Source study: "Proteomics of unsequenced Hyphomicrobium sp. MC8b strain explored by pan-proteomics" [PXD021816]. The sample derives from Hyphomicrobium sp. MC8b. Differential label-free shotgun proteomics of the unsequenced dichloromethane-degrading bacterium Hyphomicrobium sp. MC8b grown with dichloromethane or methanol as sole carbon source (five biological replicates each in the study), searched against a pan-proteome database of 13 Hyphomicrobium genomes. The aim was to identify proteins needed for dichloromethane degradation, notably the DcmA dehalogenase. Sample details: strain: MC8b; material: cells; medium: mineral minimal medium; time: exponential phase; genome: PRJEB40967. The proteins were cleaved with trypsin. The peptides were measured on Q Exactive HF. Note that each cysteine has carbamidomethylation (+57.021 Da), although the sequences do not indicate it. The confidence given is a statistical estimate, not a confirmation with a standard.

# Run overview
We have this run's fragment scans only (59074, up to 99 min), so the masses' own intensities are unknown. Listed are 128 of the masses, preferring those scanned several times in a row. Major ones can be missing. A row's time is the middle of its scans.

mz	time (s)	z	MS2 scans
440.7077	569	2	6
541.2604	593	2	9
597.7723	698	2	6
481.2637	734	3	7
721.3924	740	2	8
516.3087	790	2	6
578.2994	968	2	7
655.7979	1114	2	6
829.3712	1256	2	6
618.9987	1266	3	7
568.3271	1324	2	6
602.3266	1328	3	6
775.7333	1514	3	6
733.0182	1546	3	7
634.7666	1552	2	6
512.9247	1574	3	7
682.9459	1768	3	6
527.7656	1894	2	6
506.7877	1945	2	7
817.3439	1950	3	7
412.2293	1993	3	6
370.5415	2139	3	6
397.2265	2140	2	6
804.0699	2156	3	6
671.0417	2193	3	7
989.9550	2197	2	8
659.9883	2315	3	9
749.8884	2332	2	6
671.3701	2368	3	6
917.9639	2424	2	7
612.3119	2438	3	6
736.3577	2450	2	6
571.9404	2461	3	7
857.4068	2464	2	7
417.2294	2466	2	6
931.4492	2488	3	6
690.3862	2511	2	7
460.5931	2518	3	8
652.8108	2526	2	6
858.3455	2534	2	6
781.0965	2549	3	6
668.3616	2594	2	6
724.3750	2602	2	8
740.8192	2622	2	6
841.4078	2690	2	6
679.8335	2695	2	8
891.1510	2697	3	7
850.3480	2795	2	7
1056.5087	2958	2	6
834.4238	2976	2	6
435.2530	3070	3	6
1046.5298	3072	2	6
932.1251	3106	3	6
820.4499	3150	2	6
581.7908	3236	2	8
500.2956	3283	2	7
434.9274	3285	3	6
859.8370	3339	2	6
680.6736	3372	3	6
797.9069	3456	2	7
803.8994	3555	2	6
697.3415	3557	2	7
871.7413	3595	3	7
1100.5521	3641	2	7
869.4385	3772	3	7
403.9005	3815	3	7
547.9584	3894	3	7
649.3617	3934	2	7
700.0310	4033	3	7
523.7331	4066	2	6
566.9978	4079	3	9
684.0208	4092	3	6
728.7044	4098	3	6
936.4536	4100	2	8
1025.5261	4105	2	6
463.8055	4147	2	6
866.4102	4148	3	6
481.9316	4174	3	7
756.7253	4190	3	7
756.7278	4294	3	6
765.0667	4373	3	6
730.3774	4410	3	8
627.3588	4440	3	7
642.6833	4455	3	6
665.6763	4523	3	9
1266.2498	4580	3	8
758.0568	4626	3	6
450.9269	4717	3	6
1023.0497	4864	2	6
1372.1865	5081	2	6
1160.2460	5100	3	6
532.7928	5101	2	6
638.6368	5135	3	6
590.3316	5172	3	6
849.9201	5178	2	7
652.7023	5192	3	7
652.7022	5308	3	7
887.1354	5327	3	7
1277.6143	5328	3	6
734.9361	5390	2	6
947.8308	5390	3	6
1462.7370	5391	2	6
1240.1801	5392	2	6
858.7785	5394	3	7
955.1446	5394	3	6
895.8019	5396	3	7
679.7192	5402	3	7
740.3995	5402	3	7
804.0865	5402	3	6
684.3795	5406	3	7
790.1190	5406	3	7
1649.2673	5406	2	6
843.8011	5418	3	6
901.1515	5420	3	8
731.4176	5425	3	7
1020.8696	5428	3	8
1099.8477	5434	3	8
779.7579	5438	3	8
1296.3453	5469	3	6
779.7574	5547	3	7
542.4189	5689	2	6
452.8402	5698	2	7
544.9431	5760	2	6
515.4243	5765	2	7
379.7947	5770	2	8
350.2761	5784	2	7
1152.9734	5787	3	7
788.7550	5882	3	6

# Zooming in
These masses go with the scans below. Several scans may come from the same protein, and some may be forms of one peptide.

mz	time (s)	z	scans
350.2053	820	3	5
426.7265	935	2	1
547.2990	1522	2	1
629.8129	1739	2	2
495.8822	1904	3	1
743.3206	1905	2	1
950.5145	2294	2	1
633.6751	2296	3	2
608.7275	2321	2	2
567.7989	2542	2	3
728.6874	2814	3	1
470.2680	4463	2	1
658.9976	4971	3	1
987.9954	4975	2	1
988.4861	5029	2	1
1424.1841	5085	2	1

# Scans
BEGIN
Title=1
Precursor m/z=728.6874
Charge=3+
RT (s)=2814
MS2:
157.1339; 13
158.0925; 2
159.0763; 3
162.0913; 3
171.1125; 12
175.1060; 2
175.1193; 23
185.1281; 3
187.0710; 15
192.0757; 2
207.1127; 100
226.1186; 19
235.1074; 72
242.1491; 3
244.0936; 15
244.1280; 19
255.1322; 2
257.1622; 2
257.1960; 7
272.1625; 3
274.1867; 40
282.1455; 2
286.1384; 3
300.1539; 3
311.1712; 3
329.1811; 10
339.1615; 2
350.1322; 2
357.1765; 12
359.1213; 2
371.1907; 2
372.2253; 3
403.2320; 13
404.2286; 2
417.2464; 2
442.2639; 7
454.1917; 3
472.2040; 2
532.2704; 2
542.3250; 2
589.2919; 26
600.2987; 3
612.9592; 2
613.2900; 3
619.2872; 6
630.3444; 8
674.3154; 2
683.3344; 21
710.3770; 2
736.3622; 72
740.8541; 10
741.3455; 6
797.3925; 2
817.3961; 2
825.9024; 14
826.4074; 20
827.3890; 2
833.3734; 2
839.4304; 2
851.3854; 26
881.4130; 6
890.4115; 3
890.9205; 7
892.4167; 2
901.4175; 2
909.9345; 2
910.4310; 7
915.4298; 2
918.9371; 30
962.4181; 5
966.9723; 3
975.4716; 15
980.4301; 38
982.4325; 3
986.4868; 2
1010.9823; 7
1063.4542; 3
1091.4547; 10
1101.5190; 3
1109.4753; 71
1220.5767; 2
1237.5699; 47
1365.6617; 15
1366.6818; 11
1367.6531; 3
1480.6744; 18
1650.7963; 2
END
Interpreted peaks:
175.12: y1 +R
274.19: y2 +V
403.23: y3 +E
532.27: y4 +E
589.29: y5 +G
736.36: y6 +F
851.39: y7 +D
980.43: y8 +E
1109.48: y9 +E
1237.57: y10 +K
619.29: y10(2+)
1365.66: y11 +K
683.33: y11(2+)
1480.67: y12 +D
740.85: y12(2+)
797.39: y13(2+) +I
1650.80: y14 +G
825.90: y14(2+)
890.41: y15(2+) +E
918.94: y16(2+) +G
612.96: y16(3+)
975.47: y17(2+) +L
1010.98: y18(2+) +A
235.11: b2 +YA
158.09: y1-NH3
257.16: y2-NH3
833.37: y7-H2O
962.42: y8-H2O
1091.45: y9-H2O
817.40: y14-NH3(2+)
881.41: y15-H2O(2+)
909.93: y16-H2O(2+)
910.43: y16-NH3(2+)
966.97: y17-NH3(2+)
207.11: a2
157.13: internal AL-CO
159.08: internal GE-CO
171.11: internal LG
185.13: internal AL
187.07: internal GE
242.15: internal ALG
244.09: internal GEG
244.13: internal DK
257.20: internal KK
282.15: internal LGE-H2O
286.14: internal GID
300.15: internal LGE
357.18: internal LGEG
371.19: internal ALGE
372.23: internal DKK
613.29: y16(3+) isotope
826.41: y14(2+) isotope
Sequence: YALGEGIDKKEEDFGEEVR
Match confidence: 0.99
Protein: a variant or close relative of Elongation factor Ts (tsf, A0A1I7NFY4, Hyphomicrobium facile)

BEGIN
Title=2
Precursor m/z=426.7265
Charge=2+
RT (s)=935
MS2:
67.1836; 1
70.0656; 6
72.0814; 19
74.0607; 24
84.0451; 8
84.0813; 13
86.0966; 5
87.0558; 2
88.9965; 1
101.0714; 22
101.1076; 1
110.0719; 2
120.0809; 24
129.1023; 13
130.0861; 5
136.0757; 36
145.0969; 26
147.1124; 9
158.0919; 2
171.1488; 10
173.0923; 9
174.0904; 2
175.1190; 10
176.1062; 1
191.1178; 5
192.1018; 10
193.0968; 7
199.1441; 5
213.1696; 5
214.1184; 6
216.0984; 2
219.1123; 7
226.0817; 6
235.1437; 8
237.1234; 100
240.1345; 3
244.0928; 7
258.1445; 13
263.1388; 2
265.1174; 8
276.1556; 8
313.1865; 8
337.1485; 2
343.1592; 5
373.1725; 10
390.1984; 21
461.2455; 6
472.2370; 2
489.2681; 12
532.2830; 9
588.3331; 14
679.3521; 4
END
Interpreted peaks:
147.11: y1 +K
276.16: y2 +E
390.20: y3 +N
489.27: y4 +V
588.33: y5 +V
265.12: b2 +TY
129.10: y1-H2O
130.09: y1-NH3
258.14: y2-H2O
373.17: y3-NH3
472.24: y4-NH3
74.06: a1
237.12: a2
171.15: internal VV-CO
199.14: internal VV
214.12: internal VN
216.10: internal NE-CO
226.08: internal NE-H2O
235.14: internal YV-CO
244.09: internal NE
263.14: internal YV
313.19: internal VVN
343.16: internal VNE
72.08: imm V
84.05: imm E-H2O
84.08: imm K-NH3
87.06: imm N
101.11: imm K
136.08: imm Y
Sequence: TYVVNEK
Match confidence: 0.99
Protein: Ferredoxin (SAMN04488557_3137, A0A1I7NRW2, Hyphomicrobium facile)

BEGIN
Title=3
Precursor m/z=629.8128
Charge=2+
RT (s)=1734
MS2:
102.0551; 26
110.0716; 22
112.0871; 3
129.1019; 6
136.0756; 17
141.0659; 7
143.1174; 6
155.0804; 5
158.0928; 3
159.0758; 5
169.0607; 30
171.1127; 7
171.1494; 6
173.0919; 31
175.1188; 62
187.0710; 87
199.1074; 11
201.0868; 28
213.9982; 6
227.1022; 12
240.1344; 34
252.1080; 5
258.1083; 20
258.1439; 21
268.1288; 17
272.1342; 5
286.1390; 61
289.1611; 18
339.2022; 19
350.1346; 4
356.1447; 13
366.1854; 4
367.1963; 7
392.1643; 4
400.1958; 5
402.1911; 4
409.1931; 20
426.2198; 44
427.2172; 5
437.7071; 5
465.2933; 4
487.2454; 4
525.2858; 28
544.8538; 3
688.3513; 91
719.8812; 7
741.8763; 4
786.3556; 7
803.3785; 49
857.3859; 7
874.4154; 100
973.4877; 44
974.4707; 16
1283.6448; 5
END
Interpreted peaks:
175.12: y1 +R
289.16: y2 +N
426.22: y3 +H
525.29: y4 +V
688.35: y5 +Y
803.38: y6 +D
402.19: y6(2+)
874.42: y7 +A
437.71: y7(2+)
973.49: y8 +V
487.25: y8(2+)
187.07: b2 +EG
286.14: b3 +V
158.09: y1-NH3
272.13: y2-NH3
409.19: y3-NH3
786.36: y6-NH3
857.39: y7-NH3
169.06: b2-H2O
268.13: b3-H2O
367.20: b4-H2O
102.06: a1
159.08: a2
258.14: a3
143.12: internal VA-CO
171.11: internal VA
252.11: internal HN
350.13: internal ADY
400.20: internal YVH
110.07: imm H
112.09: imm R-NH3
136.08: imm Y
Sequence: EGVVADYVHNR
Match confidence: 0.99
Protein: Elongation factor Ts (tsf, A0A1I7NFY4, Hyphomicrobium facile)

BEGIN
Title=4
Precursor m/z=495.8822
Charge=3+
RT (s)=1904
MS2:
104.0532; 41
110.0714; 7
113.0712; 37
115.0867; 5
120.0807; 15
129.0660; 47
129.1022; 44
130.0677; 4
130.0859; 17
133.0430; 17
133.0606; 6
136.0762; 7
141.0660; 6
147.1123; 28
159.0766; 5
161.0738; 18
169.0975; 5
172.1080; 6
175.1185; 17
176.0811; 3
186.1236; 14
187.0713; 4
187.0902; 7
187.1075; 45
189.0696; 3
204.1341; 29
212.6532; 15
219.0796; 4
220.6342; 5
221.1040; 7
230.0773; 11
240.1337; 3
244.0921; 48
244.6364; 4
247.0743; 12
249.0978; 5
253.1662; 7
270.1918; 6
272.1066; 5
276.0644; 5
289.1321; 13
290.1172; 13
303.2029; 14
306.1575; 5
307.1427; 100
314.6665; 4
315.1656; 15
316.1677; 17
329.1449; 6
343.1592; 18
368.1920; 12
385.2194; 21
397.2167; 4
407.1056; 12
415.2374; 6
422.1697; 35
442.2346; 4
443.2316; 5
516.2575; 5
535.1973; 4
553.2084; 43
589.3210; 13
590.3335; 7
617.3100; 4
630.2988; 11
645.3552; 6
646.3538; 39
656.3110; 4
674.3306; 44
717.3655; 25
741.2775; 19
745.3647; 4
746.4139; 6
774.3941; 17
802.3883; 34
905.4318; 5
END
Interpreted peaks:
147.11: y1 +K
307.14: y2 +C
422.17: y3 +D
553.21: y4 +M
741.28: y6 +GM
270.19: b2 +LR
385.22: b3 +D
516.26: b4 +M
617.31: b5 +T
674.33: b6 +G
745.36: b7 +A
802.39: b8 +G
129.10: y1-H2O
130.09: y1-NH3
289.13: y2-H2O
290.12: y2-NH3
535.20: y4-H2O
253.17: b2-NH3
368.19: b3-NH3
656.31: b6-H2O
717.37: a7
774.39: a8
407.11: internal MDC
104.05: imm M
133.04: imm C(cam)
Sequence: LRDMTGAGMMDCK
Match confidence: 0.99
Protein: Elongation factor Ts (tsf, A0A1I7NFY4, Hyphomicrobium facile)

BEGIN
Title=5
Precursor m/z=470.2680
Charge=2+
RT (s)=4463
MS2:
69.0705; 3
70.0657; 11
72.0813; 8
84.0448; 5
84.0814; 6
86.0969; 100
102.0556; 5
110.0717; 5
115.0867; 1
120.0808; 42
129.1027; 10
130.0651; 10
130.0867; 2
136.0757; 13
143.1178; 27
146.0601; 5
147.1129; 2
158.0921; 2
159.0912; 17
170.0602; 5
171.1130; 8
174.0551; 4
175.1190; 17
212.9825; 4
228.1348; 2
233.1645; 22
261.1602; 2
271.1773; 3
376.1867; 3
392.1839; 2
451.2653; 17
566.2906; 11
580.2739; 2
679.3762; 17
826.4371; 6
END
Interpreted peaks:
175.12: y1 +R
451.27: y3 +YL
566.29: y4 +D
679.38: y5 +L
826.44: y6 +F
261.16: b2 +IF
158.09: y1-NH3
271.18: y2-NH3
233.16: a2
376.19: internal FLD
392.18: internal LDY
86.10: imm L/I
120.08: imm F
136.08: imm Y
Sequence: IFLDYLR
Match confidence: 0.99
Protein: Bifunctional non-homologous end joining protein LigD (SAMN04488557_1468, A0A1I7NBJ3, Hyphomicrobium facile)

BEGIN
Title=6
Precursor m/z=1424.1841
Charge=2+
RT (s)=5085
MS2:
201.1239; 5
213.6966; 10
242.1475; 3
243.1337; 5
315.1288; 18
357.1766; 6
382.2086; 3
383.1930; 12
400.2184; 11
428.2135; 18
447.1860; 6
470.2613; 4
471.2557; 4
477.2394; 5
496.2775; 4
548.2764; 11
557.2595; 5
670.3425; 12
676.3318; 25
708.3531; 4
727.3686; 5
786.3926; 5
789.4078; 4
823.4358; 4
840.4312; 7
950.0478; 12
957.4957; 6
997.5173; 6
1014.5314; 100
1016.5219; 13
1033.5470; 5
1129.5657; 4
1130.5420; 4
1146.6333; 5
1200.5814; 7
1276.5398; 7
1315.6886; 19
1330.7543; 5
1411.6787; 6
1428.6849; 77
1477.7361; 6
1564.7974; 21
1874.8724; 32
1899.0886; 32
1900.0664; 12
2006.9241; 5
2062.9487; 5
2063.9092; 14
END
Interpreted peaks:
477.24: y4
548.28: y5 +A
676.33: y6 +Q
789.41: y7 +I
957.50: y9 +PA
1014.53: y10 +G
1129.57: y11 +D
1200.58: y12 +A
1428.68: y14 +PM
1874.87: y18
315.13: b4
997.52: y10-NH3
1411.68: y14-NH3
242.15: internal IQ
243.13: internal IE
400.22: internal IQAS
447.19: internal ELGM(+15.99)
Sequence: AGADVIELGM(+15.99)PFSDPMADGPAIQASSQR
Match confidence: 0.90
Protein: Tryptophan synthase alpha chain (trpA, N0B4Z9, Hyphomicrobium denitrificans)

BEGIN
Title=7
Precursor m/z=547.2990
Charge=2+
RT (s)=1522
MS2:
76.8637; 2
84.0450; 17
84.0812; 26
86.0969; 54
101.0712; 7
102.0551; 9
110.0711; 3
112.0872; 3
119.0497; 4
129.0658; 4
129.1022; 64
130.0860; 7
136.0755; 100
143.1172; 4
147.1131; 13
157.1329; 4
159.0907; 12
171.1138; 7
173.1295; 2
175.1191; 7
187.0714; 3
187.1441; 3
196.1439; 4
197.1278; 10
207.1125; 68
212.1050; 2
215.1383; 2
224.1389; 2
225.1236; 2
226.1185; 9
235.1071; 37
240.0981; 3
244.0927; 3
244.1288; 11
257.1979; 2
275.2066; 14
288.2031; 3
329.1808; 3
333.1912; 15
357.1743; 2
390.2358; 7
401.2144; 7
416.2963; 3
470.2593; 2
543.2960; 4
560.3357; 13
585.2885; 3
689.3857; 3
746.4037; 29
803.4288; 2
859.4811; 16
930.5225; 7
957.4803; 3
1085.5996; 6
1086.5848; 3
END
Compared with scan 1, this peptide measures about 1090.46 Da lighter. Shared peaks include scan 1's b2. Moved by the same mass: that scan's y10 to 147.11 (y1 here), y11 to 275.21 (y2 here), y14 to 560.34 (y5 here).
Interpreted peaks:
147.11: y1 +K
275.21: y2 +K
390.24: y3 +D
560.34: y5 +GI
689.39: y6 +E
746.40: y7 +G
859.48: y8 +L
930.52: y9 +A
235.11: b2 +YA
129.10: y1-H2O
130.09: y1-NH3
257.20: y2-H2O
207.11: a2
143.12: internal LG-CO
171.11: internal LG
187.07: internal GE
244.09: internal GEG
244.13: internal DK
357.17: internal LGEG
84.05: imm E-H2O
84.08: imm K-NH3
86.10: imm L/I
102.06: imm E
136.08: imm Y
Sequence: YALGEGIDKK
Match confidence: 0.99
Protein: a variant or close relative of Elongation factor Ts (tsf, A0A1I7NFY4, Hyphomicrobium facile)

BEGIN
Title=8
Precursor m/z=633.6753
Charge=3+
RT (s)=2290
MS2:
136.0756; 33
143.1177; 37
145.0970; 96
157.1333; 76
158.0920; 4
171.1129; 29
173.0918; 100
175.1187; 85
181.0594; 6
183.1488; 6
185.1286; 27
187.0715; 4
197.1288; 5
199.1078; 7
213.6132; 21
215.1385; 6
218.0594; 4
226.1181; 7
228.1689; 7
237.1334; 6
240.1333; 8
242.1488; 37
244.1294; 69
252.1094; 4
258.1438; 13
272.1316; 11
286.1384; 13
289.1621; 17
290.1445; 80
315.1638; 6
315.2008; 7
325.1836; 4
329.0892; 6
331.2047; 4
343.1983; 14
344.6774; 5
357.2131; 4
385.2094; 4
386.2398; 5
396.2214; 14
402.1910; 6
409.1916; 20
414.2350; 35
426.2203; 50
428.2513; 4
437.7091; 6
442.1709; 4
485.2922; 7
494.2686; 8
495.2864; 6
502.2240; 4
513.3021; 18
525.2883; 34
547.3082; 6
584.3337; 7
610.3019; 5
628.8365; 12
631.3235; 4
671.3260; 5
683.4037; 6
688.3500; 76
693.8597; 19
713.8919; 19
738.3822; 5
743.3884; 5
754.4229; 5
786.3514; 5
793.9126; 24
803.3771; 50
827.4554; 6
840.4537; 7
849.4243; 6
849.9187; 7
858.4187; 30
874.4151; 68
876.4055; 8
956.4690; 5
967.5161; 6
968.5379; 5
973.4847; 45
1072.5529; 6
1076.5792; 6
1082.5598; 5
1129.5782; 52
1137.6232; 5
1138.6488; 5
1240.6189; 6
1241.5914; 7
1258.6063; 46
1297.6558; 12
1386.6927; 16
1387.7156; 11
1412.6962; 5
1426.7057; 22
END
Against scan 3, this peptide measures about 640.39 Da heavier. Shared peaks include that scan's y3, y4, y5, y6, y6(2+), y7, y7(2+) and y8. Shifted by that mass: scan 3's b2 to 827.46 (b9 here).
Interpreted peaks:
175.12: y1 +R
289.16: y2 +N
426.22: y3 +H
213.61: y3(2+)
525.29: y4 +V
688.35: y5 +Y
344.68: y5(2+)
803.38: y6 +D
402.19: y6(2+)
874.42: y7 +A
437.71: y7(2+)
973.48: y8 +V
1072.55: y9 +V
1129.58: y10 +G
1258.61: y11 +E
1386.69: y12 +K
693.86: y12(2+)
743.39: y13(2+) +V
173.09: b2 +TA
244.13: b3 +A
343.20: b4 +V
414.24: b5 +A
513.30: b6 +V
827.46: b9 +KEG
158.09: y1-NH3
272.13: y2-NH3
409.19: y3-NH3
671.33: y5-NH3
786.35: y6-NH3
956.47: y8-NH3
1240.62: y11-H2O
1241.59: y11-NH3
226.12: b3-H2O
325.18: b4-H2O
396.22: b5-H2O
495.29: b6-H2O
145.10: a2
315.20: a4
386.24: a5
143.12: internal AV-CO
171.11: internal AV
187.07: internal EG
228.17: internal VK
237.13: internal VH
240.13: internal KE-H2O
242.15: internal AAV
252.11: internal HN
258.14: internal KE
286.14: internal EGV
315.16: internal KEG
357.21: internal VKE
385.21: internal EGVV
428.25: internal AVKE
136.08: imm Y
Sequence: TAAVAVKEGVVADYVHNR
Match confidence: 0.99
Protein: Elongation factor Ts (tsf, A0A1I7NFY4, Hyphomicrobium facile)

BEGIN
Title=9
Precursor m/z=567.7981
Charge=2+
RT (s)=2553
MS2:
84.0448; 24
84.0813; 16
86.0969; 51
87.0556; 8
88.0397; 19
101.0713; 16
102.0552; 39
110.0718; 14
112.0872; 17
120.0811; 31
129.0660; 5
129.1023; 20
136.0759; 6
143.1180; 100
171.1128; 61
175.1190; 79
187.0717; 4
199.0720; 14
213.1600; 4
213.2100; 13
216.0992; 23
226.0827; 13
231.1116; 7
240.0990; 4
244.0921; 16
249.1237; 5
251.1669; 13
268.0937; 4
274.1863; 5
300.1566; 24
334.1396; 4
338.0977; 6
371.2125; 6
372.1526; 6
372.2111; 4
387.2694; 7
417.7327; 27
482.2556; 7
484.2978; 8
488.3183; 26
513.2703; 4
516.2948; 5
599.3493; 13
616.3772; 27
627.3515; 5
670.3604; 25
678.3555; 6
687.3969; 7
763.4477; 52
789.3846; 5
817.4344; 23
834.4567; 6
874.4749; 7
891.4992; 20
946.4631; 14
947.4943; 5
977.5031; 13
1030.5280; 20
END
Interpreted peaks:
175.12: y1 +R
274.19: y2 +V
387.27: y3 +L
488.32: y4 +T
616.38: y5 +Q
763.45: y6 +F
891.50: y7 +Q
244.09: b2 +NE
372.15: b3 +Q
599.35: y5-NH3
874.47: y7-NH3
226.08: b2-H2O
87.06: a1
216.10: a2
84.04: imm E-H2O
86.10: imm L/I
101.07: imm Q
102.06: imm E
112.09: imm R-NH3
120.08: imm F
Sequence: NEQFQTLVR
Match confidence: 0.65
Not ruled out: NEQFQTIVR (0.30)
Protein: Elongation factor Ts (tsf, A0A1I7NFY4, Hyphomicrobium facile)

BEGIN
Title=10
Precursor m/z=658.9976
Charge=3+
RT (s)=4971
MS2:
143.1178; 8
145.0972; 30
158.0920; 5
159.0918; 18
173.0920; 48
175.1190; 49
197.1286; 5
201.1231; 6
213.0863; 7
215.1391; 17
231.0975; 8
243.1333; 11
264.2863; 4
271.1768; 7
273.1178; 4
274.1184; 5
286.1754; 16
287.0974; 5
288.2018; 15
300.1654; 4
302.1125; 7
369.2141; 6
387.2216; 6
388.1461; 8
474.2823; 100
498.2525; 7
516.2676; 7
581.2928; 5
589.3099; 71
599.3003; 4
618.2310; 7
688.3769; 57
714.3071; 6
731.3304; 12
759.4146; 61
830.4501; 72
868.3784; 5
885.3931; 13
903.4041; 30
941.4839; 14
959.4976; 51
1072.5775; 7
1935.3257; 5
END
Interpreted peaks:
175.12: y1 +R
288.20: y2 +L
474.28: y3 +W
589.31: y4 +D
688.38: y5 +V
759.41: y6 +A
830.45: y7 +A
959.50: y8 +E
1072.58: y9 +I
173.09: b2 +TA
286.18: b3 +L
387.22: b4 +T
516.27: b5 +E
903.40: b9
158.09: y1-NH3
271.18: y2-NH3
941.48: y8-H2O
369.21: b4-H2O
498.25: b5-H2O
599.30: b6-H2O
885.39: b9-H2O
145.10: a2
197.13: internal LT-H2O
213.09: internal TE-H2O
215.14: internal LT
231.10: internal TE
243.13: internal IE
273.12: internal TNG
274.12: internal DW-CO
287.10: internal NGD
302.11: internal DW
388.15: internal TNGD
159.09: imm W
Sequence: TALTETNGDIEAAVDWLR
Match confidence: 0.99
Protein: Elongation factor Ts (tsf, A0A1I7NFY4, Hyphomicrobium facile)

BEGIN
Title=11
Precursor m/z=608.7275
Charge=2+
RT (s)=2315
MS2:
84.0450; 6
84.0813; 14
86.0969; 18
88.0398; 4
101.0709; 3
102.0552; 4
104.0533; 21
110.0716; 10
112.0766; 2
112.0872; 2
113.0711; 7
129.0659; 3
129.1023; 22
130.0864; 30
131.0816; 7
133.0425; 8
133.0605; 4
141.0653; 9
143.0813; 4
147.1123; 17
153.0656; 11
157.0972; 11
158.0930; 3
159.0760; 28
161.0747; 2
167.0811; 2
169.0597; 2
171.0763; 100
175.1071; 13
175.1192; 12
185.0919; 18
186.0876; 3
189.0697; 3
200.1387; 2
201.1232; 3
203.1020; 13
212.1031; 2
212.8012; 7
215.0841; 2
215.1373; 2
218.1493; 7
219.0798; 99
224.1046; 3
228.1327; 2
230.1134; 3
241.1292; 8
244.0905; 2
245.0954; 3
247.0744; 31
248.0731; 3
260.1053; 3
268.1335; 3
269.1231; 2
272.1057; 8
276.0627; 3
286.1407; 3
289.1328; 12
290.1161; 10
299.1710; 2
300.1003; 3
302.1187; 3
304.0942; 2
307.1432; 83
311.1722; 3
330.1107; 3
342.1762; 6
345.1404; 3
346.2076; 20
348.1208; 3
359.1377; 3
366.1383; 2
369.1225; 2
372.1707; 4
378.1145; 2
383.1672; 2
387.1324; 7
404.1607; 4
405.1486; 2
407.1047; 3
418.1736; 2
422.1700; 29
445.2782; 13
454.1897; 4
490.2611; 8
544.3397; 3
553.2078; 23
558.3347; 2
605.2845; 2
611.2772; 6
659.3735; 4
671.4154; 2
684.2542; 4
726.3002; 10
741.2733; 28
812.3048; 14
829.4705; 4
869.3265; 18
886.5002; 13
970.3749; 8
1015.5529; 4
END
Relative to scan 4, the neutral mass is about 269.18 Da lighter. Recurring here: scan 4's y1, y2, y3, y4 and y6. Moved by the same mass: scan 4's b4 to 247.07 (b2 here), b5 to 348.12 (b3 here), b6 to 405.15 (b4 here).
Interpreted peaks:
147.11: y1 +K
307.14: y2 +C
422.17: y3 +D
553.21: y4 +M
684.25: y5 +M
741.27: y6 +G
812.30: y7 +A
869.33: y8 +G
970.37: y9 +T
247.07: b2 +DM
348.12: b3 +T
405.15: b4 +G
129.10: y1-H2O
130.09: y1-NH3
289.13: y2-H2O
290.12: y2-NH3
404.16: y3-H2O
330.11: b3-H2O
387.13: b4-H2O
88.04: a1
219.08: a2
101.07: internal GA-CO
129.07: internal GA
131.08: internal TG-CO
141.07: internal TG-H2O
159.08: internal TG
161.07: internal GM-CO
186.09: internal GAG
189.07: internal GM
212.10: internal TGA-H2O
230.11: internal TGA
260.11: internal AGM
276.06: internal DC
378.11: internal MMD
407.10: internal MDC
84.08: imm K-NH3
104.05: imm M
133.04: imm C(cam)
Sequence: DMTGAGMMDCK
Match confidence: 0.99
Protein: Elongation factor Ts (tsf, A0A1I7NFY4, Hyphomicrobium facile)

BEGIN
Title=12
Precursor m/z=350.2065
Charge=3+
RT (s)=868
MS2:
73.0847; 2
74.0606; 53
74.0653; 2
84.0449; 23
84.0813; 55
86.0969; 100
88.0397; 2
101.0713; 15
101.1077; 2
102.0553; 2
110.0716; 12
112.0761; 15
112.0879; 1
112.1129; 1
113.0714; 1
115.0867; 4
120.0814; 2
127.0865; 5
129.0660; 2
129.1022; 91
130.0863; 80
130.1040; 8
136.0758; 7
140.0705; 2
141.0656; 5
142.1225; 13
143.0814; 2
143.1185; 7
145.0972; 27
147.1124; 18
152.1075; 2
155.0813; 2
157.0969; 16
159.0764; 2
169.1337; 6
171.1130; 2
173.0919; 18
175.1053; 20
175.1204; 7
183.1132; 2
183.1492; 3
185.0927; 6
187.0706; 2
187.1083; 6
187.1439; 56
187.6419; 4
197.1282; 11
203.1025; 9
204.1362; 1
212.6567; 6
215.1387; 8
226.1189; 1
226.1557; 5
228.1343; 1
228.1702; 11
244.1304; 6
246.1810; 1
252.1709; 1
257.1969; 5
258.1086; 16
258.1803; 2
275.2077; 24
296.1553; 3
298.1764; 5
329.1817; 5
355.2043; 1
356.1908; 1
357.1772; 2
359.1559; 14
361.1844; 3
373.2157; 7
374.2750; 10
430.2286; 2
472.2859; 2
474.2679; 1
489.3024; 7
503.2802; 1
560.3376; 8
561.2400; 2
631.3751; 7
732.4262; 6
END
Interpreted peaks:
147.11: y1 +K
74.06: y1(2+)
275.21: y2 +K
374.28: y3 +V
187.64: y3(2+)
489.30: y4 +D
560.34: y5 +A
631.38: y6 +A
732.43: y7 +T
203.10: b2 +TT
129.10: y1-H2O
130.09: y1-NH3
257.20: y2-H2O
258.18: y2-NH3
185.09: b2-H2O
298.18: b3-H2O
175.11: a2
226.12: internal TAA-H2O
244.13: internal TAA
258.11: internal AAD
357.18: internal AADV
359.16: internal TAAD
84.08: imm K-NH3
86.10: imm L/I
88.04: imm D
101.11: imm K
130.10: y1-H2O isotope
Sequence: TTITAADVKK picked at isotope +1
Match confidence: 0.99
Protein: Elongation factor Ts (tsf, A0A1I7NFY4, Hyphomicrobium facile)

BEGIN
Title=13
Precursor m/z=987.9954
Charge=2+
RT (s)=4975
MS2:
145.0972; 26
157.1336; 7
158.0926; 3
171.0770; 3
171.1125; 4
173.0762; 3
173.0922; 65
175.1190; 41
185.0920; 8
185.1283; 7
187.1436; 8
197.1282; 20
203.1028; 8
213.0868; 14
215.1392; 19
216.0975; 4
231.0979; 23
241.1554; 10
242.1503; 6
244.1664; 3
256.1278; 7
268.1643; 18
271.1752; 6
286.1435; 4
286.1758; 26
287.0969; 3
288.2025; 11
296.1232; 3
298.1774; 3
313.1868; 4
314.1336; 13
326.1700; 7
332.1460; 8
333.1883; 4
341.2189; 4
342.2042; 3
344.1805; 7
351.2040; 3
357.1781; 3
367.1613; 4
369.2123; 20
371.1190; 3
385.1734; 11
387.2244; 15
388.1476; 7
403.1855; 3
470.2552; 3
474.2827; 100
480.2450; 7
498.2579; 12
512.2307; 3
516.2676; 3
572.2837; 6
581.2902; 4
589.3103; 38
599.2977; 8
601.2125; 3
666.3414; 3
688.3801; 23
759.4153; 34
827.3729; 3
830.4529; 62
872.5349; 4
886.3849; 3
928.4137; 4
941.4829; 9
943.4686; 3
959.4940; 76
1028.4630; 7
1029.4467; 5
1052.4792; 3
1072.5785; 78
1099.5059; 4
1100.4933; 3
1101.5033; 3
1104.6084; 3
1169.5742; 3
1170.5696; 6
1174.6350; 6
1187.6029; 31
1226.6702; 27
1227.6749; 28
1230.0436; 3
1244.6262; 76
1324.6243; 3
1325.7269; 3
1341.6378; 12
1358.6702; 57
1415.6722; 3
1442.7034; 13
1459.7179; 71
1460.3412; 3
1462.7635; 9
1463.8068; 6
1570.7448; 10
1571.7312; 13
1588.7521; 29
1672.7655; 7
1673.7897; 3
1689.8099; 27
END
The same neutral mass as scan 10, at another charge and at about the same time. The peaks in common include that scan's y2, y3, y4, y5, y6, y7, y8 and y9.
Interpreted peaks:
175.12: y1 +R
288.20: y2 +L
474.28: y3 +W
589.31: y4 +D
688.38: y5 +V
759.42: y6 +A
830.45: y7 +A
959.49: y8 +E
1072.58: y9 +I
1187.60: y10 +D
1244.63: y11 +G
1358.67: y12 +N
1459.72: y13 +T
1588.75: y14 +E
1689.81: y15 +T
173.09: b2 +TA
286.18: b3 +L
387.22: b4 +T
516.27: b5 +E
158.09: y1-NH3
271.18: y2-NH3
572.28: y4-NH3
941.48: y8-H2O
1170.57: y10-NH3
1341.64: y12-NH3
1442.70: y13-NH3
1570.74: y14-H2O
1571.73: y14-NH3
268.16: b3-H2O
369.21: b4-H2O
498.26: b5-H2O
599.30: b6-H2O
886.38: b9-NH3
145.10: a2
157.13: internal AL-CO
171.11: internal AV
185.13: internal AL
187.14: internal LT-CO
197.13: internal LT-H2O
203.10: internal TE-CO
213.09: internal TE-H2O
215.14: internal LT
216.10: internal TN
231.10: internal TE
242.15: internal AAV
287.10: internal NGD
314.13: internal TET-H2O
326.17: internal LTE-H2O
332.15: internal TET
344.18: internal LTE
357.18: internal AAVD
388.15: internal TNGD
Sequence: TALTETNGDIEAAVDWLR
Match confidence: 0.99
Protein: Elongation factor Ts (tsf, A0A1I7NFY4, Hyphomicrobium facile)

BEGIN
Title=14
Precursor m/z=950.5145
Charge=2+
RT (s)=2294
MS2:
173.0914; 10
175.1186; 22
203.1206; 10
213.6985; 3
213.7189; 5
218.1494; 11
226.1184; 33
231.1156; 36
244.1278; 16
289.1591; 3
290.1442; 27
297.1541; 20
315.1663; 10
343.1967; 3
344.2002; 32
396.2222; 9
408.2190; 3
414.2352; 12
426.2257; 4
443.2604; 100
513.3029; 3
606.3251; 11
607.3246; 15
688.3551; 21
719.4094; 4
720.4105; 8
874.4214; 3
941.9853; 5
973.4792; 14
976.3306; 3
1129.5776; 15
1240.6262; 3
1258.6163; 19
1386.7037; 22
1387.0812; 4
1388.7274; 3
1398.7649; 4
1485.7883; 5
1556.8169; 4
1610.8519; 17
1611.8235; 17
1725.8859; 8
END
Interpreted peaks:
175.12: y1 +R
289.16: y2 +N
426.23: y3 +H
688.36: y5 +YV
874.42: y7 +AD
973.48: y8 +V
1129.58: y10 +GV
1258.62: y11 +E
1386.70: y12 +K
1485.79: y13 +V
1556.82: y14 +A
173.09: b2 +TA
244.13: b3 +A
343.20: b4 +V
414.24: b5 +A
513.30: b6 +V
606.33: b13(2+)
1610.85: b16 +YVH
1240.63: y11-H2O
226.12: b3-H2O
396.22: b5-H2O
297.15: internal KEG-H2O
315.17: internal KEG
Sequence: TAAVAVKEGVVADYVHNR picked at isotope +1
Match confidence: 0.99
Protein: Elongation factor Ts (tsf, A0A1I7NFY4, Hyphomicrobium facile)

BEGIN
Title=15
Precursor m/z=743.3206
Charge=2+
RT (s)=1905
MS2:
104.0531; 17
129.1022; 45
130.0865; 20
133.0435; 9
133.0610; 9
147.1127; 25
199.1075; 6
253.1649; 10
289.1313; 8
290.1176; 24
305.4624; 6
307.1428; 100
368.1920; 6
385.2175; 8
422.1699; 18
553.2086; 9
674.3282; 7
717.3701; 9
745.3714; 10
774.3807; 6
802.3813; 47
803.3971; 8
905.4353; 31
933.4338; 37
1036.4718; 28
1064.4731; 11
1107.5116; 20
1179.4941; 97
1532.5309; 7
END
The same neutral mass as scan 4, in a different charge state and at about the same time. The peaks in common include that scan's b3, b6, b7, b8, y1, y2, y3 and y4.
Interpreted peaks:
147.11: y1 +K
307.14: y2 +C
422.17: y3 +D
553.21: y4 +M
385.22: b3 +LRD
674.33: b6 +MTG
745.37: b7 +A
802.38: b8 +G
933.43: b9 +M
1064.47: b10 +M
1179.49: b11 +D
129.10: y1-H2O
130.09: y1-NH3
289.13: y2-H2O
290.12: y2-NH3
253.16: b2-NH3
368.19: b3-NH3
717.37: a7
905.44: a9
1036.47: a10
104.05: imm M
133.04: imm C(cam)
Sequence: LRDMTGAGMMDCK
Match confidence: 0.99
Protein: Elongation factor Ts (tsf, A0A1I7NFY4, Hyphomicrobium facile)

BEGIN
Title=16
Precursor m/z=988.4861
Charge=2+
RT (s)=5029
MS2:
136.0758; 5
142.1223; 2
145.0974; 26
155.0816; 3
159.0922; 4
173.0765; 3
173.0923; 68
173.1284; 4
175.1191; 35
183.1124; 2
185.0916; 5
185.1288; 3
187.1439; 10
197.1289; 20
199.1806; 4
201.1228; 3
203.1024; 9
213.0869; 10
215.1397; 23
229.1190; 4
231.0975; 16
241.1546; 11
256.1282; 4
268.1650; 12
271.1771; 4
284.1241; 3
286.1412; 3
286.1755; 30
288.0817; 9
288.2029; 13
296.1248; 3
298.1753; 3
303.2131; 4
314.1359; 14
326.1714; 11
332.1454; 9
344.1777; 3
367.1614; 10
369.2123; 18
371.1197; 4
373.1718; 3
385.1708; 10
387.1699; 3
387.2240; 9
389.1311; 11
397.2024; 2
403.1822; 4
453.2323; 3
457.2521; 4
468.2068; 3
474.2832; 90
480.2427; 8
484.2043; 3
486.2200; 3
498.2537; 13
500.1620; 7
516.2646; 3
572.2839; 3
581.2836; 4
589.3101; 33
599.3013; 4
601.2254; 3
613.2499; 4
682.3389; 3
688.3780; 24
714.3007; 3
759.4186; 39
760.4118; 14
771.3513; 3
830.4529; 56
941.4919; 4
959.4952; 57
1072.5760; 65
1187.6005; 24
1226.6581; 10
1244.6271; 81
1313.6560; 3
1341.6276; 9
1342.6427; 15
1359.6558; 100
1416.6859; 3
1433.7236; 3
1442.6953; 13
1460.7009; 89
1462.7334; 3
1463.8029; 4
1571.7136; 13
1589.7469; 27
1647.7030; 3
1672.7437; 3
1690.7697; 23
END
Against scan 13, this peptide measures about 0.98 Da heavier. The peaks in common include scan 13's y4, y5, y6, y7, y8, y9, y10 and y11. Moved by the same mass: scan 13's y12 to 1359.66, y13 to 1460.70, y14 to 1589.75.
Interpreted peaks:
175.12: y1 +R
288.20: y2 +L
474.28: y3 +W
589.31: y4 +D
688.38: y5 +V
759.42: y6 +A
830.45: y7 +A
959.50: y8 +E
1072.58: y9 +I
1187.60: y10 +D
1244.63: y11 +G
1359.66: y12 +N(+0.98)
1460.70: y13 +T
1589.75: y14 +E
173.09: b2 +TA
286.18: b3 +L
387.22: b4 +T
516.26: b5 +E
271.18: y2-NH3
457.25: y3-NH3
572.28: y4-NH3
941.49: y8-H2O
1442.70: y13-H2O
155.08: b2-H2O
268.17: b3-H2O
369.21: b4-H2O
498.25: b5-H2O
599.30: b6-H2O
771.35: b8-H2O
145.10: a2
185.13: internal AL
187.14: internal LT-CO
197.13: internal LT-H2O
201.12: internal DI-CO
203.10: internal TE-CO
213.09: internal TE-H2O
215.14: internal LT
229.12: internal DI
231.10: internal TE
286.14: internal GDI
288.08: internal N(+0.98)GD
314.14: internal TET-H2O
332.15: internal TET
389.13: internal TN(+0.98)GD
159.09: imm W
Sequence: TALTETN(+0.98)GDIEAAVDWLR
Match confidence: 0.99
Protein: Elongation factor Ts (tsf, A0A1I7NFY4, Hyphomicrobium facile)

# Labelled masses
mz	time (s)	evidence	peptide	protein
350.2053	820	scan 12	TTITAADVKK picked at isotope +1	tsf
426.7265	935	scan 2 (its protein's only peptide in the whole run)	TYVVNEK	Ferredoxin (A0A1I7NRW2) (rests on one peptide)
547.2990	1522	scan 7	YALGEGIDKK	a variant or close relative of tsf
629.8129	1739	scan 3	EGVVADYVHNR	tsf
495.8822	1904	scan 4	LRDMTGAGMMDCK	tsf
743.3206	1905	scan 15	LRDMTGAGMMDCK	tsf
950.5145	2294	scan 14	TAAVAVKEGVVADYVHNR picked at isotope +1	tsf
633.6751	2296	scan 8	TAAVAVKEGVVADYVHNR	tsf
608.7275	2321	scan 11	DMTGAGMMDCK	tsf
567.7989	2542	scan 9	NEQFQTLVR (I or L uncertain)	tsf
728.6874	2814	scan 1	YALGEGIDKKEEDFGEEVR	a variant or close relative of tsf
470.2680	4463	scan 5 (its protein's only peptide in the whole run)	IFLDYLR	Bifunctional non-homologous end joining protein LigD (A0A1I7NBJ3) (rests on one peptide)
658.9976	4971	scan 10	TALTETNGDIEAAVDWLR	tsf
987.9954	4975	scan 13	TALTETNGDIEAAVDWLR	tsf
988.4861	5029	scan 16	TALTETN(+0.98)GDIEAAVDWLR	tsf
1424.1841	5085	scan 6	AGADVIELGM(+15.99)PFSDPMADGPAIQASSQR	trpA

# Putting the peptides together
- Scans 1, 3, 4, 7, 8, 9, 10, 11, 12, 13, 14, 15 and 16: 9 peptides of Elongation factor Ts (tsf, A0A1I7NFY4, Hyphomicrobium facile) or of its close relatives.